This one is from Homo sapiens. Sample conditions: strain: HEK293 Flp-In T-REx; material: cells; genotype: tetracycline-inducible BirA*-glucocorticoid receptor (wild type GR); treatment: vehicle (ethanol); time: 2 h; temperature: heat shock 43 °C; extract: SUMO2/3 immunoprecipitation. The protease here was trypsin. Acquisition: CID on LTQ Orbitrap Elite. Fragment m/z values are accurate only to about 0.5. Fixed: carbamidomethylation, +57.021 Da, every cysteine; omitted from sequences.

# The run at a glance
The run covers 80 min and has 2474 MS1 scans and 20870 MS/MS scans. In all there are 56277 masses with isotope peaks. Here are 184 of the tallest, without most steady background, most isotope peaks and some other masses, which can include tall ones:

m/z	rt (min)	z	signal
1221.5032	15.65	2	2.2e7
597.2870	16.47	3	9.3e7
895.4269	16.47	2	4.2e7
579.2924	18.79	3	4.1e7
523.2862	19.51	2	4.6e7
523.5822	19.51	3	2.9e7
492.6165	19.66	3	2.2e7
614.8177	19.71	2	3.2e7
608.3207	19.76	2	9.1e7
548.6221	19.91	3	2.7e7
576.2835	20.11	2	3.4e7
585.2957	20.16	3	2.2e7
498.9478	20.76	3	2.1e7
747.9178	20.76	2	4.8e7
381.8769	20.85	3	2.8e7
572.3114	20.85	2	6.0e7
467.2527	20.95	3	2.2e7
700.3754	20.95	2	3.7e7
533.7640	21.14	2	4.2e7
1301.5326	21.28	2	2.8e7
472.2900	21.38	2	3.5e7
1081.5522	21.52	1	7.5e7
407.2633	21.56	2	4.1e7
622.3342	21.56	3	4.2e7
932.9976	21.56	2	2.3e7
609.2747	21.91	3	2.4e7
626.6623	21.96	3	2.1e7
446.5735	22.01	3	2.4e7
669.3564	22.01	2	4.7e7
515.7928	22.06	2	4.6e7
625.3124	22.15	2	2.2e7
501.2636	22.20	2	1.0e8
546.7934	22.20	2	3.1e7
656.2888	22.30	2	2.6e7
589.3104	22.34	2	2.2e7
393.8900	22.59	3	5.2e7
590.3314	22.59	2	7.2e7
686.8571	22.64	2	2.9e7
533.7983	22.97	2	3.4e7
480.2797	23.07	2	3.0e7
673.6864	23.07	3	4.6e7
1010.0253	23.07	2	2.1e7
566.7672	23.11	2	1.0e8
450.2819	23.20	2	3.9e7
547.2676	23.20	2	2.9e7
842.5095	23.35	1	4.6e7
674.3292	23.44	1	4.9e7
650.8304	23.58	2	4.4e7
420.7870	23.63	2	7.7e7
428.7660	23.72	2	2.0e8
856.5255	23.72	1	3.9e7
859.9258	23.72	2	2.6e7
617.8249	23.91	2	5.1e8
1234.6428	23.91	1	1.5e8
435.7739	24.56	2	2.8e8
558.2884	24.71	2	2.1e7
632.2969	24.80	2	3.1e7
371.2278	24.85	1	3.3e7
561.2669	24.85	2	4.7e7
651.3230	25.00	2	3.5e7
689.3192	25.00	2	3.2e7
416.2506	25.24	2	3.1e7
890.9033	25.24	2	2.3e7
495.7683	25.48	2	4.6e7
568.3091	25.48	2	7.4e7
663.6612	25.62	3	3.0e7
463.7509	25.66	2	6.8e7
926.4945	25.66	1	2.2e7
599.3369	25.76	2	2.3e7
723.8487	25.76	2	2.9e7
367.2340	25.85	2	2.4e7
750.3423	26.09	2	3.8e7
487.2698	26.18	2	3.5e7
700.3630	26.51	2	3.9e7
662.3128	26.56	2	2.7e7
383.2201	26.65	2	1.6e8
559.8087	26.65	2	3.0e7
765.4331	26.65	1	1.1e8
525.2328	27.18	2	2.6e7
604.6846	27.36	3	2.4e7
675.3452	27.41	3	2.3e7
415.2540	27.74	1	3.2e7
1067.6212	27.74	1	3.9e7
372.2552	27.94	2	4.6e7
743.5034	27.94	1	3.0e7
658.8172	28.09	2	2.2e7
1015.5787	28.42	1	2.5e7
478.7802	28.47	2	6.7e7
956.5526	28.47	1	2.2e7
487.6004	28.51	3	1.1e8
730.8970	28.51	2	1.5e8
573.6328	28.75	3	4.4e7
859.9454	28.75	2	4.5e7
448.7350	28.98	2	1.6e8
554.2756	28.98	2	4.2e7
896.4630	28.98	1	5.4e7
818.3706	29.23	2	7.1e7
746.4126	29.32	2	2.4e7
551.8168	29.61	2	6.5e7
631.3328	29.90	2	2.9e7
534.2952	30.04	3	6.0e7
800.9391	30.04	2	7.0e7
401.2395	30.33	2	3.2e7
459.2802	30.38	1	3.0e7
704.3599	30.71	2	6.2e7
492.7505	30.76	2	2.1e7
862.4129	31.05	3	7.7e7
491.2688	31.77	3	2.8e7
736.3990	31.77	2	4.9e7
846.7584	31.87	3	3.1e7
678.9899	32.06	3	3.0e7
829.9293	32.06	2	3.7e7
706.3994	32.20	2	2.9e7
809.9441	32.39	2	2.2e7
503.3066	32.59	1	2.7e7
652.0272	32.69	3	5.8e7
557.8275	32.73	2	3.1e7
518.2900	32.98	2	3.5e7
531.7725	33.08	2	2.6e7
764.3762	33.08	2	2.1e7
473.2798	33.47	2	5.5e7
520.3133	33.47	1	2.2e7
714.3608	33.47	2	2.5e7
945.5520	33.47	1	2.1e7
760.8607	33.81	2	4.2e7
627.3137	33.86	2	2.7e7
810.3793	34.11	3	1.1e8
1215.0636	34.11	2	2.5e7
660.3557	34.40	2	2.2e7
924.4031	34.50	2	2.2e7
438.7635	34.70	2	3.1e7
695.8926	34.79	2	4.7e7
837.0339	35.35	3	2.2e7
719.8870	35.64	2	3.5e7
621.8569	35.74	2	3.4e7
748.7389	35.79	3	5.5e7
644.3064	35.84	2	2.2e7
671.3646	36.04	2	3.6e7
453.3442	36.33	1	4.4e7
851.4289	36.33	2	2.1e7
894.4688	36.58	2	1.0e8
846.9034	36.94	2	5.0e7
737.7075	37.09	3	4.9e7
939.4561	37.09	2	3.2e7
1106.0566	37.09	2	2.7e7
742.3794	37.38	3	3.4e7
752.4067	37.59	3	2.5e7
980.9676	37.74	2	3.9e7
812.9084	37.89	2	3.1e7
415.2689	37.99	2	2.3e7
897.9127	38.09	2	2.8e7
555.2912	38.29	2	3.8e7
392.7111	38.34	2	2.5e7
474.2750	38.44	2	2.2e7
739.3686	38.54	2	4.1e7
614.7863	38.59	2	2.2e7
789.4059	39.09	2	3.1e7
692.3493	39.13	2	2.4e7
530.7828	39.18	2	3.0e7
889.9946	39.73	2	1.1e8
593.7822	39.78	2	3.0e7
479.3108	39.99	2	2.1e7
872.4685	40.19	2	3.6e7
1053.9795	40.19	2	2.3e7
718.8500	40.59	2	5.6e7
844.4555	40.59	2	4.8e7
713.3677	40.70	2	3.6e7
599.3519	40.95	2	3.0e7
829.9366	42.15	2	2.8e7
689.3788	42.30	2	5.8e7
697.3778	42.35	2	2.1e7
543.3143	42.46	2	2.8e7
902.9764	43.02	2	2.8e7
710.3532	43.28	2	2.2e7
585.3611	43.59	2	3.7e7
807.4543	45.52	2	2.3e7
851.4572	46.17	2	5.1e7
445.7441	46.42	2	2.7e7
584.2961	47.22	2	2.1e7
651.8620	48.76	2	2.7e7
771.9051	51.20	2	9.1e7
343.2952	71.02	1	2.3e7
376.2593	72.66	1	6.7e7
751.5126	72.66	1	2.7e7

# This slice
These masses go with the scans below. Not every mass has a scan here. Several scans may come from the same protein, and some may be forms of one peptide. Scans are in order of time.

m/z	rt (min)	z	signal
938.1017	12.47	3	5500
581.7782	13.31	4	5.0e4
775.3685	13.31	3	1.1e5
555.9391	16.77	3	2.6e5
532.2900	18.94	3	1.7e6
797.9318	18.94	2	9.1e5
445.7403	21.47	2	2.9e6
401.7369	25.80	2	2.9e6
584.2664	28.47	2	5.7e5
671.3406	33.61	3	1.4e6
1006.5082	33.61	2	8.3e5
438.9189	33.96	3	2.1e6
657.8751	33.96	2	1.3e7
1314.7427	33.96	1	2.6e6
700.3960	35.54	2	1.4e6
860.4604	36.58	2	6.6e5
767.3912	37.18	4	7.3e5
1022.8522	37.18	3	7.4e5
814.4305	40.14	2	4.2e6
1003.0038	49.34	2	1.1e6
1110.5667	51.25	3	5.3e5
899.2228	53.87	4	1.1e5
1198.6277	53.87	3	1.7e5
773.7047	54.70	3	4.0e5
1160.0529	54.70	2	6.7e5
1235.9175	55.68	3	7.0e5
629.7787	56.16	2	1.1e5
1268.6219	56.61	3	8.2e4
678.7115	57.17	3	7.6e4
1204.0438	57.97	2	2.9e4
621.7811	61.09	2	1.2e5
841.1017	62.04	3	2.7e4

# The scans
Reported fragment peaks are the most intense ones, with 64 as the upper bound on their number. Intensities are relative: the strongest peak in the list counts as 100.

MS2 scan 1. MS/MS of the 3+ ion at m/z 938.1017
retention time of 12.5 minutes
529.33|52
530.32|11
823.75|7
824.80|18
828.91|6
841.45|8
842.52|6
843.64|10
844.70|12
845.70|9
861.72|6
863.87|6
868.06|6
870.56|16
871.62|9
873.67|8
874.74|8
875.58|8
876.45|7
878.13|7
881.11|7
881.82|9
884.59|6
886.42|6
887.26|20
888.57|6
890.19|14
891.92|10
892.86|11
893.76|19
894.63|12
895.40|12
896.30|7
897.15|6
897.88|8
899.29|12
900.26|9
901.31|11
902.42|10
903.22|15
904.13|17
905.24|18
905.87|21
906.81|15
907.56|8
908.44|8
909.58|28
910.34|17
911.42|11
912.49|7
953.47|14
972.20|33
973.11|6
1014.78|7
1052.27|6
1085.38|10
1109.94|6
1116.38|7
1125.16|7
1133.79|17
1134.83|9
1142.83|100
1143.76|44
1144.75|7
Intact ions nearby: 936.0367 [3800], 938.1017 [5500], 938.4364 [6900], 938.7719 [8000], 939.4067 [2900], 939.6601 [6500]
Assigned peaks: 529.33: y4 | 870.56: y7 +PED | 972.20: b17++ | 1085.38: b19++ +PE | 1142.83: b20++ +D | 530.32: y4 isotope | 871.62: y7 isotope
Proposed sequence: HSNQKPSETSTDEHQHVPEDPREK - 90%

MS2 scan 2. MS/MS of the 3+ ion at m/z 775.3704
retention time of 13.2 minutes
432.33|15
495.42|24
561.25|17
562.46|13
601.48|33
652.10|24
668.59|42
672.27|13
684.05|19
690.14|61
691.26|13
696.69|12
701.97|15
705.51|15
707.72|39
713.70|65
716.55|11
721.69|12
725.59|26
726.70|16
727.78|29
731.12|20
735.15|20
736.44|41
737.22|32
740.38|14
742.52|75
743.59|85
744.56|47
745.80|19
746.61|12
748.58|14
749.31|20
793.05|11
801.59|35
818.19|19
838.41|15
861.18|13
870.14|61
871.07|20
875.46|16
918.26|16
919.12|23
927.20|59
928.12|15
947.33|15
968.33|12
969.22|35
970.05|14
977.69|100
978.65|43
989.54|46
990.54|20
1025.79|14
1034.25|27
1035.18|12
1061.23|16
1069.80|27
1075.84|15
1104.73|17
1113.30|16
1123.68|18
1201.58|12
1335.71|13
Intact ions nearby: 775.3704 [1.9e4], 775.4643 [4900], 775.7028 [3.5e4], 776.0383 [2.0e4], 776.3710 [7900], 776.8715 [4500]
Assigned peaks: 432.33: y3 +QER | 561.25: y4 +E | 690.14: y5 +E | 875.46: y7 +GK | 989.54: y8 +N | 495.42: y8++ | 1201.58: y10 +PD | 601.48: y10++ | 743.59: y12++ +RE | 801.59: y13++ +D | 870.14: y14++ +H | 927.20: y15++ +N | 977.69: y16++ +T | 652.10: y16+++ | 1034.25: y17++ +L | 1069.80: y18++ +A | 713.70: y18+++ | 1113.30: y19++ +S | 742.52: y19+++ | 838.41: b8 | 1123.68: b10 +RE | 1335.71: b12 +PD | 668.59: b12++ | 725.59: b13++ +N | 947.33: b17++ | 1075.84: b19++ +QE | 672.27: y5-H2O | 716.55: b13-H2O++ | 818.19: b15++ or y6 | 691.26: y5 isotope | 990.54: y8 isotope
Proposed sequence: VSALTNHDREPDNGKEEQER - 99%

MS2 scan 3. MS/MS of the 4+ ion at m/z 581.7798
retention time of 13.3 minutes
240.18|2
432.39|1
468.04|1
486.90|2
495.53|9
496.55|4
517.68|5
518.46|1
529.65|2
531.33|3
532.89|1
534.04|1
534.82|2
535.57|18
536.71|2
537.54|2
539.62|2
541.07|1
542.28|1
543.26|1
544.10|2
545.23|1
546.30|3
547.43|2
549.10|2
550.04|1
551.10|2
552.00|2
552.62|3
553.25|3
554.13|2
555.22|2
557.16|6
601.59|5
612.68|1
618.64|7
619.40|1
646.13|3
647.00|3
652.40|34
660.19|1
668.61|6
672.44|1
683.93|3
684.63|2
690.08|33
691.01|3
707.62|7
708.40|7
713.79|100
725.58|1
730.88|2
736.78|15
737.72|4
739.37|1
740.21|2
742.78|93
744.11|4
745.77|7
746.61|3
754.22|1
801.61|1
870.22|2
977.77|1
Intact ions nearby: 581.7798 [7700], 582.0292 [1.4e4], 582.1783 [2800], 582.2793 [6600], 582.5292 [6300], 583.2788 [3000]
Same neutral mass as scan 2, in a different charge state and at about the same time. Recurring here: scan 2's y8++, y16+++, y18+++ and y19+++.
Assigned peaks: 495.53: y8++ | 744.11: y12++ | 652.40: y16+++ | 713.79: y18+++ +AL | 742.78: y19+++ +S | 690.08: y5 or y17+++ | 736.78: y19-H2O+++ or y19-NH3+++
Proposed sequence: VSALTNHDREPDNGKEEQER - 99%

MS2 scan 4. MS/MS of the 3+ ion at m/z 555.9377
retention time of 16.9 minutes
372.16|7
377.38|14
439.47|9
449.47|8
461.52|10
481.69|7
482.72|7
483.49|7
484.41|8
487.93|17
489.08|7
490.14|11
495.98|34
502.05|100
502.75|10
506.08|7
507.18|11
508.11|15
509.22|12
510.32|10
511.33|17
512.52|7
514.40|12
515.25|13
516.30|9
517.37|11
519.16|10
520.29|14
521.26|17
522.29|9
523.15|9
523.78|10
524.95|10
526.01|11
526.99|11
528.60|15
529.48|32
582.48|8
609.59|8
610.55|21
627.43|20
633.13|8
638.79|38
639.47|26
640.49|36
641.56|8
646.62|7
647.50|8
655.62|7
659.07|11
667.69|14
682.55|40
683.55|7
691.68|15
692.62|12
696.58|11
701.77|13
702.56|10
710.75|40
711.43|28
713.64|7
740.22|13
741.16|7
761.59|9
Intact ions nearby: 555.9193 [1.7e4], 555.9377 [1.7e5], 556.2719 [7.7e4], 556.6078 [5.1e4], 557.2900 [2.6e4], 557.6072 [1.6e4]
Assigned peaks: 627.43: y7 | 439.47: y9++ +HI | 487.93: y10++ +P | 610.55: y13++ +GST | 638.79: y14++ +G | 682.55: y15++ +S | 710.75: y16++ +G | 761.59: y17++ +T | 520.29: b12++ | 372.16: b5-H2O
Proposed sequence: SGTGSGGSTPHISGPGPGR - 99%

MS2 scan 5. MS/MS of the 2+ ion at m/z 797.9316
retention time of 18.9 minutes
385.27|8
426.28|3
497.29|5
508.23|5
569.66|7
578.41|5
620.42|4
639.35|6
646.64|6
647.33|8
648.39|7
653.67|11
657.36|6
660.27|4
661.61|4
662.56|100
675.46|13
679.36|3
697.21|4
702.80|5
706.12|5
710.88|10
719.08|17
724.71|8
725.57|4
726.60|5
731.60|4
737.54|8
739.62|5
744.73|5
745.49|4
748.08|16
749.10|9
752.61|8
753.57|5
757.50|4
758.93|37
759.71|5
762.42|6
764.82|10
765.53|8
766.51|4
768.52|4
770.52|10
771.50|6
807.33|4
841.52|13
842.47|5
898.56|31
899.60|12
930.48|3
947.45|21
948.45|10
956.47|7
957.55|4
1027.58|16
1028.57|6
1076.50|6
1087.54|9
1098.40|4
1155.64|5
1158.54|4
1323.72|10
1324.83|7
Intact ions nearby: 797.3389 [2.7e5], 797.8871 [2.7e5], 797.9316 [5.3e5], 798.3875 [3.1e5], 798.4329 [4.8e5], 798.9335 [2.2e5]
Assigned peaks: 385.27: y3 +PLR | 657.36: y6 +GSK | 841.52: y8 +PS | 898.56: y9 +G | 1027.58: y10 +E | 1155.64: y11 +Q | 578.41: y11++ | 1323.72: y13 +PA | 662.56: y13++ | 719.08: y14++ +L | 710.88: b15++ | 639.35: y6-H2O | 679.36: b7-H2O | 842.47: y8 isotope | 899.60: y9 isotope | 1028.57: y10 isotope | 1324.83: y13 isotope
Proposed sequence: GTLPAQEGPSGSKPLR - 99%

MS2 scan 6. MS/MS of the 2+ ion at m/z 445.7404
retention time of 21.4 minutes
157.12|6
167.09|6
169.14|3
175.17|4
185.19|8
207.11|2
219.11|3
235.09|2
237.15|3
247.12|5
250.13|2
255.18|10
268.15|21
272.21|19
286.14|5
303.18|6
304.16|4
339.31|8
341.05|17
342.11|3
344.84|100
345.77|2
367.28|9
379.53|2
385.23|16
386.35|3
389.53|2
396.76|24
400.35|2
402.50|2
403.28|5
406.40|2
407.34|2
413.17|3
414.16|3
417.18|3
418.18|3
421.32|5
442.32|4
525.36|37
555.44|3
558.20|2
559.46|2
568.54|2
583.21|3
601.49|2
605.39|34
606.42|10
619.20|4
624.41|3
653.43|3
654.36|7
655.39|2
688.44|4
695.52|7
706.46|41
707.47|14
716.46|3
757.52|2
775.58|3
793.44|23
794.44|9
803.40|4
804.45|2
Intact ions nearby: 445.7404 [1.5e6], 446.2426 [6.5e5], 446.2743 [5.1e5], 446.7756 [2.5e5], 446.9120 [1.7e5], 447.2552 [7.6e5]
Assigned peaks: 175.17: y1 +R | 272.21: y2 +P | 385.23: y3 +I | 442.32: y4 +G | 605.39: y5 +Y | 706.46: y6 +T | 793.44: y7 +S | 185.19: b2 +PS | 286.14: b3 +T | 716.46: b7 | 255.18: y2-NH3 | 367.28: y3-H2O | 344.84: y6-H2O++ | 167.09: b2-H2O | 268.15: b3-H2O | 386.35: y3 isotope | 606.42: y5 isotope | 707.47: y6 isotope | 794.44: y7 isotope
Proposed sequence: PSTYGIPR - 99%

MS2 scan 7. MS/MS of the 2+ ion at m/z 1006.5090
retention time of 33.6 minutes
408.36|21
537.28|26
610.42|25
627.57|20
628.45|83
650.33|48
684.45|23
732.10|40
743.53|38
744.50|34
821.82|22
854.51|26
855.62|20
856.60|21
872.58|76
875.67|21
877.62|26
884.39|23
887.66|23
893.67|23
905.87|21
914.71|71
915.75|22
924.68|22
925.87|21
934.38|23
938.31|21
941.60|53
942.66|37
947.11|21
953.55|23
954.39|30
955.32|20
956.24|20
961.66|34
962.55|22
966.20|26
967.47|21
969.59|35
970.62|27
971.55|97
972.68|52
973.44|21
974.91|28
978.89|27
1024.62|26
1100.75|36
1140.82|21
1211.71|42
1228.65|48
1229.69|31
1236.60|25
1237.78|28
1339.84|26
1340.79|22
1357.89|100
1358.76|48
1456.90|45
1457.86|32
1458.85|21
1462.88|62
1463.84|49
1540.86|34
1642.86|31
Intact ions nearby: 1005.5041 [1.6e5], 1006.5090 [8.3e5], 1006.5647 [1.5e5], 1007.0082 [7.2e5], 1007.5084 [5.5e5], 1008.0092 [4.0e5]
Assigned peaks: 628.45: y5 | 743.53: y6 +D | 872.58: y7 +E | 971.55: y8 +V | 1100.75: y9 +E | 1228.65: y10 +Q | 1357.89: y11 +E | 1456.90: y12 +V | 1642.86: y13 +W | 914.71: y15++ +GQ | 1140.82: b10 | 1540.86: b13 +EDR | 610.42: y5-H2O | 854.51: y7-H2O | 953.55: y8-H2O | 1339.84: y11-H2O | 1024.62: b9-NH3 | 627.57: a6 | 972.68: y8 isotope | 1229.69: y10 isotope | 1340.79: y11-H2O isotope | 1358.76: y11 isotope | 1457.86: y12 isotope
Proposed sequence: LAGQWVEQEVEDRPEVK - 99%

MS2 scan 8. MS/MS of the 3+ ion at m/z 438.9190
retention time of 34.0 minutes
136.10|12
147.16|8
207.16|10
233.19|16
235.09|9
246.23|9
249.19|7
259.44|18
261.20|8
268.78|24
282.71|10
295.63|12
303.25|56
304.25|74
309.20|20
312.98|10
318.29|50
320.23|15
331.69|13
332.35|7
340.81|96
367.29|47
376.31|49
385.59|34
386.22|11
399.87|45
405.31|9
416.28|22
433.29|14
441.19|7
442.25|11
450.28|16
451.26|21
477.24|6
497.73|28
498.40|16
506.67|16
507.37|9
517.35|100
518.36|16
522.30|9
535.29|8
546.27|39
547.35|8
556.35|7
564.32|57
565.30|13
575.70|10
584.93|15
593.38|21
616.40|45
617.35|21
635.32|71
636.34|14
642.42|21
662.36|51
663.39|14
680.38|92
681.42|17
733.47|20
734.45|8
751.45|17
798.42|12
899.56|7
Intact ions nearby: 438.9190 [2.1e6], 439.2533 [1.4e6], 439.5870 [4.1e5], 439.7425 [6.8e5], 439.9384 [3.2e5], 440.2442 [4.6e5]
Assigned peaks: 147.16: y1 +K | 246.23: y2 +V | 303.25: y3 +G | 416.28: y4 +L | 517.35: y5 +T | 680.38: y6 +Y | 340.81: y6++ | 751.45: y7 +A | 376.31: y7++ | 593.38: y11++ | 451.26: b4 | 564.32: b5 +L | 282.71: b5++ | 635.32: b6 +A | 318.29: b6++ | 798.42: b7 +Y | 399.87: b7++ | 899.56: b8 +T | 450.28: b8++ | 535.29: b10++ +LG | 584.93: b11++ +V | 733.47: y7-H2O | 249.19: b2-H2O | 546.27: b5-H2O | 309.20: b6-H2O++ | 441.19: b8-H2O++ | 497.73: b9-H2O++ | 136.10: Imm-Y | 518.36: y5 isotope | 547.35: b5-H2O isotope | 565.30: b5 isotope | 636.34: b6 isotope | 681.42: y6 isotope
Proposed sequence: EHALLAYTLGVK - 99%

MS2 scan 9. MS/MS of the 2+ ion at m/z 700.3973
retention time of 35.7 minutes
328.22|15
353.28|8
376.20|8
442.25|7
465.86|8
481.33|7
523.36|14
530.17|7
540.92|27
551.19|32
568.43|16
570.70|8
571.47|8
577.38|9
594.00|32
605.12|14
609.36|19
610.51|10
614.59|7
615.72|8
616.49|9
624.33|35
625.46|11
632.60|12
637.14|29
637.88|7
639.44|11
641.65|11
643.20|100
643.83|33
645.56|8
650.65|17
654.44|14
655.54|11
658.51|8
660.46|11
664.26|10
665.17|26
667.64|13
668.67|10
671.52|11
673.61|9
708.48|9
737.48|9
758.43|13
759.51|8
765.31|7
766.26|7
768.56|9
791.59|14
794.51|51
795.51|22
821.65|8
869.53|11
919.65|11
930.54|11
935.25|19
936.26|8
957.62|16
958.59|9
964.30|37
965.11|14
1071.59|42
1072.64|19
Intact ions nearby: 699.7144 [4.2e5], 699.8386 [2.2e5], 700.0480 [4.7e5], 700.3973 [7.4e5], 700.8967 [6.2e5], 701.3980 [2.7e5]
Assigned peaks: 645.56: y5 | 758.43: y6 +L | 1071.59: y9 +LAE | 614.59: y10++ +R | 665.17: y11++ +T | 442.25: b4 | 624.33: b6-H2O | 737.48: b7-H2O | 625.46: b6-H2O isotope | 759.51: y6 isotope | 1072.64: y9 isotope
Proposed sequence: ATRLAELQEQLK - 30%; else other - 70%

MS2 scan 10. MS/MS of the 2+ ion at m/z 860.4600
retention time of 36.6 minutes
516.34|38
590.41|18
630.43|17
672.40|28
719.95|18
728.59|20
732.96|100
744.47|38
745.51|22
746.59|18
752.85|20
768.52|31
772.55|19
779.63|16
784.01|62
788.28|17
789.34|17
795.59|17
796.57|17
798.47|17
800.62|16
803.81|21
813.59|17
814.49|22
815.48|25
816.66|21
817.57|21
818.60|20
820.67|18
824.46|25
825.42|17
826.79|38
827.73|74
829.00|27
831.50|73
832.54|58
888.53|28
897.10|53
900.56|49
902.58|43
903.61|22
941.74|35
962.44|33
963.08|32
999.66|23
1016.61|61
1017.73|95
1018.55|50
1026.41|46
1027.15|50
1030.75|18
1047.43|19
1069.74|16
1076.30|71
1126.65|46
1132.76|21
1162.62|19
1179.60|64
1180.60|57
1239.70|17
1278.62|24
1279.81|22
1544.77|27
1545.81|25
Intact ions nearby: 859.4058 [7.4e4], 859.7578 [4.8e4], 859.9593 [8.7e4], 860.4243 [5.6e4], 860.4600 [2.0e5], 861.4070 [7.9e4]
Assigned peaks: 516.34: y4 | 941.74: y8 | 1069.74: y9 +Q | 1126.65: y10 +G | 1239.70: y11 +L | 732.96: y14++ +PGA | 768.52: y15++ +A | 779.63: b9
Proposed sequence: SPAPGALGQSPLQPFPR - 90%

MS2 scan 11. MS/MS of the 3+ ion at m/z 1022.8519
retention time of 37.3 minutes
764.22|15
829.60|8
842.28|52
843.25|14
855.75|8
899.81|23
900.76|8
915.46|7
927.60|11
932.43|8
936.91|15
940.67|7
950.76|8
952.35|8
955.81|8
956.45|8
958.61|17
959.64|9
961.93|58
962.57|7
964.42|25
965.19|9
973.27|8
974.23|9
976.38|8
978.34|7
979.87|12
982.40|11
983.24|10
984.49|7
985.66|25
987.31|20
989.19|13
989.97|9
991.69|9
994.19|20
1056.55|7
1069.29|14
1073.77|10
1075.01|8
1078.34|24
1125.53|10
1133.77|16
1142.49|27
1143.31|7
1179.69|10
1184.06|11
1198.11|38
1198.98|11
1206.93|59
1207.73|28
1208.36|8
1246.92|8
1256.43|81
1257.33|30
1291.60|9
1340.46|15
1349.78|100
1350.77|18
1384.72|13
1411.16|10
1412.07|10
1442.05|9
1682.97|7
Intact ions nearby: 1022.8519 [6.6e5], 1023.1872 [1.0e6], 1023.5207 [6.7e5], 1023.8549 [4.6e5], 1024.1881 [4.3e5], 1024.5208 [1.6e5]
Assigned peaks: 829.60: y8 | 958.61: y9 +E | 1073.77: y10 +D | 764.22: y14++ | 1682.97: y15 +R | 842.28: y15++ | 964.42: y17++ +ED | 1078.34: y19++ +EV | 1142.49: y20++ +Q | 1206.93: y21++ +E | 1256.43: y22++ +V | 1442.05: y25++ +GQW | 961.93: y25+++ | 1384.72: b12 | 1411.16: b25++ | 940.67: y9-H2O | 1056.55: y10-NH3 | 899.81: y16++ or y23+++ | 959.64: y9 isotope
Proposed sequence: LAGQWVEQEVEDRPEVKDENAGVLEVK - 99%

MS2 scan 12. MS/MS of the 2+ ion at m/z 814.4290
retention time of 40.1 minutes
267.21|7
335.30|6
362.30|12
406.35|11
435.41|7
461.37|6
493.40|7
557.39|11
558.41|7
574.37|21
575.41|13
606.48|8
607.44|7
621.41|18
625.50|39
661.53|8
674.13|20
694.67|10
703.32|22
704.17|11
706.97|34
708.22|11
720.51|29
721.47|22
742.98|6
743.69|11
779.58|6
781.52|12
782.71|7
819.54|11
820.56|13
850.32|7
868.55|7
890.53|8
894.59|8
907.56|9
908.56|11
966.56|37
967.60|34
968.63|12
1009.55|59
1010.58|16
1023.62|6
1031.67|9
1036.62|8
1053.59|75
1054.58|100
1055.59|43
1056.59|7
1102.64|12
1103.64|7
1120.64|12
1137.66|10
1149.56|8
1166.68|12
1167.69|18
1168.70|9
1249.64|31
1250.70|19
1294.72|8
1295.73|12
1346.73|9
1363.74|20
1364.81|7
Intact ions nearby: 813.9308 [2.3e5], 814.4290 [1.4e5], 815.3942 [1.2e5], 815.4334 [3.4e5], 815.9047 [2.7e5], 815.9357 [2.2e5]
Assigned peaks: 335.30: y3 +TSK | 406.35: y4 +A | 606.48: y6 +SI | 720.51: y7 +N | 819.54: y8 +V | 966.56: y9 +F | 1053.59: y10 +S | 1166.68: y11 +I | 1294.72: y12 +Q | 461.37: b4 | 574.37: b5 +I | 661.53: b6 +S | 907.56: b8 +FV | 1036.62: y10-NH3 | 1149.56: y11-NH3 | 557.39: b5-NH3 | 890.53: b8-NH3
Proposed sequence: GFQQISFVNSIATSK with an M+1 precursor - 90%; else NYQPAAHSALNKSVK - 5%

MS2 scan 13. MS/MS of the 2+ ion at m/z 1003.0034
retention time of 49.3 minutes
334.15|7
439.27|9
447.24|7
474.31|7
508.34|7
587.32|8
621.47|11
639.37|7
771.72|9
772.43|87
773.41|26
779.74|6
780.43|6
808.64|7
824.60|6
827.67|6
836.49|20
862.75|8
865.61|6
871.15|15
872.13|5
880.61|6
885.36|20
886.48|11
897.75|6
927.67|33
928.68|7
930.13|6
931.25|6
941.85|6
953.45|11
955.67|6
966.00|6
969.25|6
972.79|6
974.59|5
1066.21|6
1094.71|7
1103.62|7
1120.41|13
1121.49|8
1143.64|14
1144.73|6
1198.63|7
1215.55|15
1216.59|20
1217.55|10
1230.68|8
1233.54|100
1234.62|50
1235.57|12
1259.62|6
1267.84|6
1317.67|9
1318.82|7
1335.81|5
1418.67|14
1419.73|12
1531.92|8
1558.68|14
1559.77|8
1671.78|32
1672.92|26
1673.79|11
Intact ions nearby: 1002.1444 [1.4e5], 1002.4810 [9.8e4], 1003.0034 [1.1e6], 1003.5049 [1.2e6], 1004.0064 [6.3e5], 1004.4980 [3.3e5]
Assigned peaks: 334.15: y3 +SLD | 447.24: y4 +I | 772.43: y7 +PDI | 885.36: y8 +I | 1143.64: y11 +GSN | 1230.68: y12 +S | 1317.67: y13 +S | 1418.67: y14 +T | 1531.92: y15 +I | 474.31: b5 | 587.32: b6 +I | 1120.41: b12 | 1233.54: b13 +I | 1558.68: b16 +PDI | 1671.78: b17 +I | 1103.62: b12-NH3 | 1215.55: b13-H2O | 1216.59: b13-NH3 | 773.41: y7 isotope | 886.48: y8 isotope | 1121.49: b12 isotope | 1144.73: y11 isotope | 1217.55: b13-NH3 isotope | 1234.62: b13 isotope | 1318.82: y13 isotope | 1419.73: y14 isotope | 1559.77: b16 isotope | 1672.92: b17 isotope
Proposed sequence: SETGVITSSGSNIPDIISLD - 90%

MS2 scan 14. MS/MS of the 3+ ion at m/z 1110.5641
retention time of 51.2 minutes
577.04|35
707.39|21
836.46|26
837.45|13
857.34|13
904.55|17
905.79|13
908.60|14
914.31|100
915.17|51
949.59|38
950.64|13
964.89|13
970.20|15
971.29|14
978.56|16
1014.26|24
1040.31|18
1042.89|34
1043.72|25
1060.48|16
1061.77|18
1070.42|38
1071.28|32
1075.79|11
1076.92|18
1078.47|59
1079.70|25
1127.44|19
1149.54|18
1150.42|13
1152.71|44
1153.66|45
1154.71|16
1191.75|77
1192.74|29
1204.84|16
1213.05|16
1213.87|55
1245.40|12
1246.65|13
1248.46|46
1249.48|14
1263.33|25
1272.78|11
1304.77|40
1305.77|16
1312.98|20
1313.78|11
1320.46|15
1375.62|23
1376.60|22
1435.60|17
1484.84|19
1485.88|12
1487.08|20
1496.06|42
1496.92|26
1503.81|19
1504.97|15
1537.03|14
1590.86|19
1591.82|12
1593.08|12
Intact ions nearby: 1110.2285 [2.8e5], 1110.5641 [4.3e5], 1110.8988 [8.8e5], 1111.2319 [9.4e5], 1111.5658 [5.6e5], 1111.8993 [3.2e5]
Assigned peaks: 1152.71: y10 | 577.04: y10++ | 1014.26: y19++ | 1042.89: y20++ +G | 1149.54: y23++ +GGV | 1213.05: y24++ +Q | 1375.62: y27++ +LLV | 904.55: b8 | 914.31: y17++ or b19-H2O++ | 1484.84: y13 or b15-H2O
Proposed sequence: DYVNSLLVQGGVGSLPGTSNSMPPLDVENIQK with an M+1 precursor - 30%; else DYVNSLLVQGGVGSLPGTSN[Deamidated]SMPPLDVENIQK - 20%; else DYVNSLLVQGGVGSLPGTSNSMPPLDVEN[Deamidated]IQK - 15%; else DYVNSLLVQGGVGSLPGTSNSMPPLDVENIQ[Deamidated]K - 5%; else other - 30%

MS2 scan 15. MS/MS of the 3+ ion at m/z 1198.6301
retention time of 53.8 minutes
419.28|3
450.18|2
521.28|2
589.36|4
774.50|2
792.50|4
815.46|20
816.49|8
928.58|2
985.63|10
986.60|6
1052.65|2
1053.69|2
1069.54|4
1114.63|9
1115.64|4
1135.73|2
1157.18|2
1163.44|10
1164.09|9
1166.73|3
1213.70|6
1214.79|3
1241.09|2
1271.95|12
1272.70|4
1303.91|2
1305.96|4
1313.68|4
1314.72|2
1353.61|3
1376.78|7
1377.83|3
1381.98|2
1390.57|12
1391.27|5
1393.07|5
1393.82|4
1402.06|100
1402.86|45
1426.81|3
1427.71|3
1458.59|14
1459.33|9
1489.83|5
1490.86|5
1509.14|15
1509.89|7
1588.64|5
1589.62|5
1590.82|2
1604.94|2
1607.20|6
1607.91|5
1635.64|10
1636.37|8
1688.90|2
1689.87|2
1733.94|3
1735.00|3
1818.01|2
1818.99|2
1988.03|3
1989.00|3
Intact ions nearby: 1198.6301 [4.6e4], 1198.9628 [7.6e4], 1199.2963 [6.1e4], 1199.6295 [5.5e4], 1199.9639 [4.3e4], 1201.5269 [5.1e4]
Assigned peaks: 419.28: y3 +PFR | 589.36: y5 +GI | 815.46: y7 +PE | 928.58: y8 +L | 985.63: y9 +G | 1114.63: y10 +E | 1213.70: y11 +V | 1376.78: y12 +Y | 1489.83: y13 +L | 1402.06: b13 | 1390.57: b25++ | 1636.37: b30++ | 816.49: y7 isotope | 986.60: y9 isotope | 1115.64: y10 isotope | 1214.79: y11 isotope | 1377.83: y12 isotope | 1490.86: y13 isotope
Proposed sequence: GLTEAVKVPYPVFESNPEFLYVEGLPEGIPFR - 90%

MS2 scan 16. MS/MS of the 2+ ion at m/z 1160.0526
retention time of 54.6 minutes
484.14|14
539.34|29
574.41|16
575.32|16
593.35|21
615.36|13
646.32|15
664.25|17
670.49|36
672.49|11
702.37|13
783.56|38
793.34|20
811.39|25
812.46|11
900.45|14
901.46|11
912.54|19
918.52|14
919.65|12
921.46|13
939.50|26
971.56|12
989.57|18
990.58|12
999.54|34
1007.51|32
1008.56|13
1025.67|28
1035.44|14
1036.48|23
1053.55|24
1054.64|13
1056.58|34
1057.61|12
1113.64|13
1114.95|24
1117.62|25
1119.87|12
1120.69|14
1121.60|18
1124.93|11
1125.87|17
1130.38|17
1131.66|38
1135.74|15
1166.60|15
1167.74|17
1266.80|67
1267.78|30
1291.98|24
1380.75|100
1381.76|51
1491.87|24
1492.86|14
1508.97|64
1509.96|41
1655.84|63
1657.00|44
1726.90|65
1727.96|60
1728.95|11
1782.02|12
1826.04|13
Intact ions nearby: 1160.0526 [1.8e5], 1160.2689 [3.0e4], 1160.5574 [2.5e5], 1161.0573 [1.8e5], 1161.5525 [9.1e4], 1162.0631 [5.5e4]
Assigned peaks: 539.34: y5 | 670.49: y6 +M | 783.56: y7 +L | 912.54: y8 +E | 999.54: y9 +S | 1056.58: y10 +G | 1266.80: y12 +IP | 1380.75: y13 +N | 1508.97: y14 +Q | 1655.84: y15 +F | 1726.90: y16 +A | 1826.04: y17 +V | 593.35: b6 | 664.25: b7 +A | 811.39: b8 +F | 939.50: b9 +Q | 1053.55: b10 +N | 1166.60: b11 +I | 575.32: b6-H2O | 646.32: b7-H2O | 793.34: b8-H2O | 921.46: b9-H2O | 1035.44: b10-H2O | 1036.48: b10-NH3 | 812.46: b8 isotope | 1054.64: b10 isotope | 1057.61: y10 isotope | 1267.78: y12 isotope | 1381.76: y13 isotope | 1509.96: y14 isotope | 1657.00: y15 isotope | 1727.96: y16 isotope
Proposed sequence: DSGSFVAFQNIPGSELMSSFAK - 99%

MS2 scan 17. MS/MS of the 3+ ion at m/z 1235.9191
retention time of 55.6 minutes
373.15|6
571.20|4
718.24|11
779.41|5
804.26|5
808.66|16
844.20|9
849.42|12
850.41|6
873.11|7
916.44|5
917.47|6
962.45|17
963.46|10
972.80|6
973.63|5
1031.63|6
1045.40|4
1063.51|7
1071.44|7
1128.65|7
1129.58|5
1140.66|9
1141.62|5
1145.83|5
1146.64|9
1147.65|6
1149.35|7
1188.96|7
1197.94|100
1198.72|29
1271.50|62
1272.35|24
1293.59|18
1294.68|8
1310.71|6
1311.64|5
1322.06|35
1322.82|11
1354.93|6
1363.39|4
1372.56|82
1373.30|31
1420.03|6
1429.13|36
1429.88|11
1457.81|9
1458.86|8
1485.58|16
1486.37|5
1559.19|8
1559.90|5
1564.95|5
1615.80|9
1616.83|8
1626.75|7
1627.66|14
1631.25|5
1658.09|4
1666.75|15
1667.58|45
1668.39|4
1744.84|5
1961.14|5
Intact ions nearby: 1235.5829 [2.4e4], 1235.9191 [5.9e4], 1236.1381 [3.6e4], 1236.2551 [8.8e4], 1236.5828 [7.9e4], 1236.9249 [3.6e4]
Assigned peaks: none
Proposed sequence: no confident match

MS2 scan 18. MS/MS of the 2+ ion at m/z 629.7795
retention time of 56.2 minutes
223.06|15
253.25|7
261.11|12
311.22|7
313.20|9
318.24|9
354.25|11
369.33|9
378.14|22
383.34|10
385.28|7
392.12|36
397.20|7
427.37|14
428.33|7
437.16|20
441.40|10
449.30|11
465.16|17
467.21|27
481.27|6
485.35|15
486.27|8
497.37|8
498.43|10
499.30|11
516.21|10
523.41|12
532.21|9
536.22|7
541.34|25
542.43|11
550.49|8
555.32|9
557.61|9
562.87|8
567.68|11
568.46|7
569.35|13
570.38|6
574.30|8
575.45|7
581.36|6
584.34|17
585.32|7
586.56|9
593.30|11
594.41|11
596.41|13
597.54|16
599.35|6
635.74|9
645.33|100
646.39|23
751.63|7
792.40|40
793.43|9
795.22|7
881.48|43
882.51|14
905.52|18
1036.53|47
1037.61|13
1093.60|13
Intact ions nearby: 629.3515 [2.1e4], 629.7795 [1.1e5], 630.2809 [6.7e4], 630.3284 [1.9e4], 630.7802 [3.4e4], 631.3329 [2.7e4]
Assigned peaks: 223.06: y2 +GF | 354.25: y3 +M | 467.21: y4 +L | 881.48: y8 | 378.14: b3 +FDD | 532.21: b5 +PG | 645.33: b6 +L | 792.40: b7 +M[Oxidation] | 905.52: b8 +L | 1036.53: b9 +M | 1093.60: b10 +G | 449.30: y4-H2O | 646.39: b6 isotope | 793.43: b7 isotope | 882.51: y8 isotope | 1037.61: b9 isotope
Proposed sequence: FDDPGLM[Oxidation]LMGF - 99%

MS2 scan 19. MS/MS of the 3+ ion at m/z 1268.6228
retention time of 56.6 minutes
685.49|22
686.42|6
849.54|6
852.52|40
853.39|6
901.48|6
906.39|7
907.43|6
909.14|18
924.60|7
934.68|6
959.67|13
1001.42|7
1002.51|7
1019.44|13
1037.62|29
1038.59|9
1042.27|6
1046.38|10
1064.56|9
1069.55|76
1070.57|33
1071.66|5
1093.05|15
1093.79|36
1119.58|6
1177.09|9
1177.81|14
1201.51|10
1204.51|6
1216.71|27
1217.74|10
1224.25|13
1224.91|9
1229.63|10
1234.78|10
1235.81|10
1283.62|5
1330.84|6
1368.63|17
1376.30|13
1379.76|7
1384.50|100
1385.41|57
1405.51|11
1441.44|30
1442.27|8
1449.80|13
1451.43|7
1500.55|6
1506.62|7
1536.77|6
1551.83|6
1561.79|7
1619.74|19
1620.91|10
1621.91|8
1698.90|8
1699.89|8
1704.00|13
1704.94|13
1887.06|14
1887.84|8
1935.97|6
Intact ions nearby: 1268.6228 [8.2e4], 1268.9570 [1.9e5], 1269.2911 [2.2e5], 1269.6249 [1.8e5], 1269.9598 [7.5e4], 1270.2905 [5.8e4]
Assigned peaks: 685.49: y6 | 901.48: y8 +SE | 1069.55: y10 +PA | 1216.71: y11 +F | 1704.00: y15 | 852.52: y15++ | 909.14: y16++ +L | 959.67: y17++ +T | 1093.05: y20++ +PAV | 1177.09: y22++ +PA | 1234.78: y23++ +D | 1384.50: y26++ +PDS | 1506.62: y28++ +ML | 924.60: b8 | 1037.62: b9 +L | 1619.74: b15 | 1887.06: b18 +PAV | 1368.63: b25++ | 1561.79: y29-H2O++ | 906.39: b8-H2O | 1698.90: b16-H2O | 1042.27: b20-H2O++ | 686.42: y6 isotope | 1038.59: b9 isotope | 1070.57: y10 isotope | 1217.74: y11 isotope | 1620.91: b15 isotope | 1699.89: b16-H2O isotope | 1704.94: y15 isotope
Proposed sequence: QIFSTSEMLPDSDPAPAVTLPNYLFPASEPDALNR - 90%

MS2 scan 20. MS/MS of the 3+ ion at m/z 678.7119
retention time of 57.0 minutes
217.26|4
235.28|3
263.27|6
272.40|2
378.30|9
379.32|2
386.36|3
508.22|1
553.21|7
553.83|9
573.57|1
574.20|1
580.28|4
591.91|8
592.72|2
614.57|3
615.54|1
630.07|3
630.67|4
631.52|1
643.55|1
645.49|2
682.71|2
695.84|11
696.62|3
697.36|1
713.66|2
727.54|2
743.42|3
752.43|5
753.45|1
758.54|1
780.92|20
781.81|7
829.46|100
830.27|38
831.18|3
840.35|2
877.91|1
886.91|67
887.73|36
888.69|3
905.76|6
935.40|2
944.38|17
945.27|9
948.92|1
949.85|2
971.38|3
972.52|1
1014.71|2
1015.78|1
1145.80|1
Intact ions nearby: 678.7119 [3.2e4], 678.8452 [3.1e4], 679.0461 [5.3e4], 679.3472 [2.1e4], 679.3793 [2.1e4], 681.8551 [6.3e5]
Assigned peaks: 1014.71: y9 | 695.84: y12++ +MLM | 780.92: y14++ +GL | 829.46: y15++ +P | 553.21: y15+++ | 886.91: y16++ +D | 263.27: b2 +FD | 378.30: b3 +D | 944.38: y17++ or b17++ | 379.32: b3 isotope | 1015.78: y9 isotope
Proposed sequence: FDDPGLMLMGFKPLVLLK - 99%

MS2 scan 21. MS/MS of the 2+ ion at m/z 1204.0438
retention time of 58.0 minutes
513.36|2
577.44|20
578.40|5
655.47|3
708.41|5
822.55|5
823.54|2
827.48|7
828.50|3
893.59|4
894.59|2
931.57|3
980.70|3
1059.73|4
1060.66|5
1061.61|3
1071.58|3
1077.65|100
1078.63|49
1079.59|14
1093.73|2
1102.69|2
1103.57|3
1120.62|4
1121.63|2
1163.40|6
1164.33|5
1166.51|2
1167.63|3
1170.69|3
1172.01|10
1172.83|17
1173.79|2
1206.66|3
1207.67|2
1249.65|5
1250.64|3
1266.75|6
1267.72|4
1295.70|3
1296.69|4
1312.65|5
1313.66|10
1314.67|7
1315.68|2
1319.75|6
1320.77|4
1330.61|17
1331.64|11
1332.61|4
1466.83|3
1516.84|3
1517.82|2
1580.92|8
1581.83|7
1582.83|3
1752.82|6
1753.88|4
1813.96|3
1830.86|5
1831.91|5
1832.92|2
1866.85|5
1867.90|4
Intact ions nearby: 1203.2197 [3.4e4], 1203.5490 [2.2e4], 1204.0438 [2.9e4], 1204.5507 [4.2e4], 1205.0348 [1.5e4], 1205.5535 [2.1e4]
Assigned peaks: 577.44: y4 | 708.41: y5 +M | 822.55: y6 +N | 893.59: y7 +A | 980.70: y8 +S | 1077.65: y9 +P | 1206.66: y10 +E | 1319.75: y11 +L | 1466.83: y12 +M[Oxidation] | 1580.92: y13 +N | 1752.82: y15 +GD | 1866.85: y16 +N | 655.47: b6 | 827.48: b8 +GD | 1330.61: b12 | 1830.86: b17 | 1071.58: b10-NH3 | 1312.65: b12-H2O | 1313.66: b12-NH3 | 1813.96: b17-NH3 | 513.36: a5 | 578.40: y4 isotope | 823.54: y6 isotope | 828.50: b8 isotope | 894.59: y7 isotope | 1078.63: y9 isotope | 1207.67: y10 isotope | 1314.67: b12-NH3 isotope | 1320.77: y11 isotope | 1331.64: b12 isotope | 1581.83: y13 isotope | 1753.88: y15 isotope | 1831.91: b17 isotope | 1867.90: y16 isotope
Proposed sequence: PISGWNGDNM[Oxidation]LEPSANMPWFK - 99%

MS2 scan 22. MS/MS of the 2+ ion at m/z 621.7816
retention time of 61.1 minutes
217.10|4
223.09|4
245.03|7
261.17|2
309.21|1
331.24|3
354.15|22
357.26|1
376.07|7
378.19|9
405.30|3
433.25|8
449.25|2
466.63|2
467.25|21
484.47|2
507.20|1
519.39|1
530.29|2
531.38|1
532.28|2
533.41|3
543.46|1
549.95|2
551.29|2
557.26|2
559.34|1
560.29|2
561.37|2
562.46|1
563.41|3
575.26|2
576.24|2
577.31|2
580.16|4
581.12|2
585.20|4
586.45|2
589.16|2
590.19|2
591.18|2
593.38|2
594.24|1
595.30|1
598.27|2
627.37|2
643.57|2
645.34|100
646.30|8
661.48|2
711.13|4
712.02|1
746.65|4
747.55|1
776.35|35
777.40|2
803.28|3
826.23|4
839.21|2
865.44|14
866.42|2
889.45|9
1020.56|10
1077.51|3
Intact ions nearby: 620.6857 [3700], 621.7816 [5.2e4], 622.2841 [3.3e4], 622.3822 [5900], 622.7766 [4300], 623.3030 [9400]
Relative to scan 18, the neutral mass is about 16.00 Da lighter. Recurring here: that scan's b3, b5, b6, y2, y3 and y4. Shifted by that mass: that scan's b7 to 776.35, b8 to 889.45, b9 to 1020.56, y8 to 865.44.
Assigned peaks: 223.09: y2 +GF | 354.15: y3 +M | 467.25: y4 +L | 598.27: y5 +M | 865.44: y8 +PGL | 378.19: b3 +FDD | 532.28: b5 +PG | 645.34: b6 +L | 776.35: b7 +M | 889.45: b8 +L | 1020.56: b9 +M | 245.03: b2-H2O | 646.30: b6 isotope | 777.40: b7 isotope | 866.42: y8 isotope
Proposed sequence: FDDPGLMLMGF - 99%

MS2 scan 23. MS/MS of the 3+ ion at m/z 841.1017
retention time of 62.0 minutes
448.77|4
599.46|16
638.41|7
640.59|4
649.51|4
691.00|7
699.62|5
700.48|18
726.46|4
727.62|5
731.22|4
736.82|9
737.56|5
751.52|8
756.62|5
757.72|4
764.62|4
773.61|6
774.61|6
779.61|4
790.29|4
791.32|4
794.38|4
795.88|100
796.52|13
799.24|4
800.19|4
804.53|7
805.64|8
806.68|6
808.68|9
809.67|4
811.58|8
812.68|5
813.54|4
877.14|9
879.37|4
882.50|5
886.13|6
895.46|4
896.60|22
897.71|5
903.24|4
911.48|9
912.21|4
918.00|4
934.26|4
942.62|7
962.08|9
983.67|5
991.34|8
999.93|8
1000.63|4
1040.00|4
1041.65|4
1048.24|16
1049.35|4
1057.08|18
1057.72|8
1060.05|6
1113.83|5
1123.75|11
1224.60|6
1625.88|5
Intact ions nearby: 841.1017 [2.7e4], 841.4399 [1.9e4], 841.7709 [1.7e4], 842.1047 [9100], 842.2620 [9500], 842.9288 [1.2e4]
Assigned peaks: 599.46: y6 | 700.48: y7 +T | 896.60: y9 +PV | 983.67: y10 +S | 649.51: y13++ +AEN | 756.62: y15++ +LT | 886.13: y17++ +MQ | 942.62: y18++ +L | 999.93: y19++ +D | 1057.08: y20++ +N | 1113.83: y21++ +I | 638.41: b6 | 751.52: b7 +L | 882.50: b8 +M | 1123.75: b10 +QL | 1625.88: b15 | 911.48: b17++ +PV | 962.08: b18++ +T | 877.14: y17-H2O++ | 1048.24: y20-H2O++ | 897.71: y9 isotope
Proposed sequence: [Gln->pyro-Glu]-QAIINDLMQLTAENSPVTPVGAQK - 99%

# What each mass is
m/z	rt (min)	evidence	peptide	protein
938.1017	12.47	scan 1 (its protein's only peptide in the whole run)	HSNQKPSETSTDEHQHVPEDPREK	CWF19L2 (rests on one peptide)
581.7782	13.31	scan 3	VSALTNHDREPDNGKEEQER	FBRSL1
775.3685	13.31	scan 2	VSALTNHDREPDNGKEEQER	FBRSL1
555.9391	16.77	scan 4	SGTGSGGSTPHISGPGPGR	BCL11A
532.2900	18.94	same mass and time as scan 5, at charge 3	GTLPAQEGPSGSKPLR	C15orf39
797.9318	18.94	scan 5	GTLPAQEGPSGSKPLR	C15orf39
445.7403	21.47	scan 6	PSTYGIPR	GTF2I
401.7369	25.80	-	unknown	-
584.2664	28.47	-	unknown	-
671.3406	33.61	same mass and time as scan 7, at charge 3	LAGQWVEQEVEDRPEVK	ZNHIT6
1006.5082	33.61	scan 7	LAGQWVEQEVEDRPEVK	ZNHIT6
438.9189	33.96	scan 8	EHALLAYTLGVK	EEF1A1 (or a close relative)
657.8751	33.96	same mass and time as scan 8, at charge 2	EHALLAYTLGVK	EEF1A1 (or a close relative)
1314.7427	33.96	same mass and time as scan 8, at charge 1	EHALLAYTLGVK	EEF1A1 (or a close relative)
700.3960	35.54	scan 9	ATRLAELQEQLK (only a guess)	-
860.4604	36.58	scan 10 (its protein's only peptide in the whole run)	SPAPGALGQSPLQPFPR	ETV4 (rests on one peptide)
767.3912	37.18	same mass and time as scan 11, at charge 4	LAGQWVEQEVEDRPEVKDENAGVLEVK	ZNHIT6
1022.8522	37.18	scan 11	LAGQWVEQEVEDRPEVKDENAGVLEVK	ZNHIT6
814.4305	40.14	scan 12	GFQQISFVNSIATSK with an M+1 precursor	TOP2A
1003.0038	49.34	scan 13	SETGVITSSGSNIPDIISLD	PIAS2
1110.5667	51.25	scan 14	DYVNSLLVQGGVGSLPGTSNSMPPLDVENIQK with an M+1 precursor (only a guess)	TMPO, if the peptide is right
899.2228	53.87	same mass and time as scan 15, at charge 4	GLTEAVKVPYPVFESNPEFLYVEGLPEGIPFR	GTF2I
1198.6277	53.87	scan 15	GLTEAVKVPYPVFESNPEFLYVEGLPEGIPFR	GTF2I
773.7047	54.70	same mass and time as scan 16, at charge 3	DSGSFVAFQNIPGSELMSSFAK	TMPO
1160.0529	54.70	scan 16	DSGSFVAFQNIPGSELMSSFAK	TMPO
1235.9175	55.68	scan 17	unknown	-
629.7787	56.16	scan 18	FDDPGLM[Oxidation]LMGF	XRCC6
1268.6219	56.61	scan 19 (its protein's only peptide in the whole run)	QIFSTSEMLPDSDPAPAVTLPNYLFPASEPDALNR	ELF4 (rests on one peptide)
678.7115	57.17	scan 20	FDDPGLMLMGFKPLVLLK	XRCC6
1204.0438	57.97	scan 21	PISGWNGDNM[Oxidation]LEPSANMPWFK	EEF1A1 (or a close relative)
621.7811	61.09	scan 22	FDDPGLMLMGF	XRCC6
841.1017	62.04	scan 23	[Gln->pyro-Glu]-QAIINDLMQLTAENSPVTPVGAQK	NCOA2

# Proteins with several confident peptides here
- Scans 6 and 15: 2 peptides of General transcription factor II-I (GTF2I, P78347). These scans cover residues 411-418 and 588-619 of its 998 residues.
- Scans 7 and 11: 2 peptides of Box C/D snoRNA protein 1 (ZNHIT6, Q9NWK9). These scans cover residues 92-118 of its 470 residues.
- Scans 8 and 21: 2 peptides of Elongation factor 1-alpha 1 (EEF1A1, P68104). These scans cover residues 135-146 and 192-212 of its 462 residues. Each could also come from a close relative.
- Scans 18, 20 and 22: 2 peptides of X-ray repair cross-complementing protein 6 (XRCC6, P12956). These scans cover residues 340-357 of its 609 residues.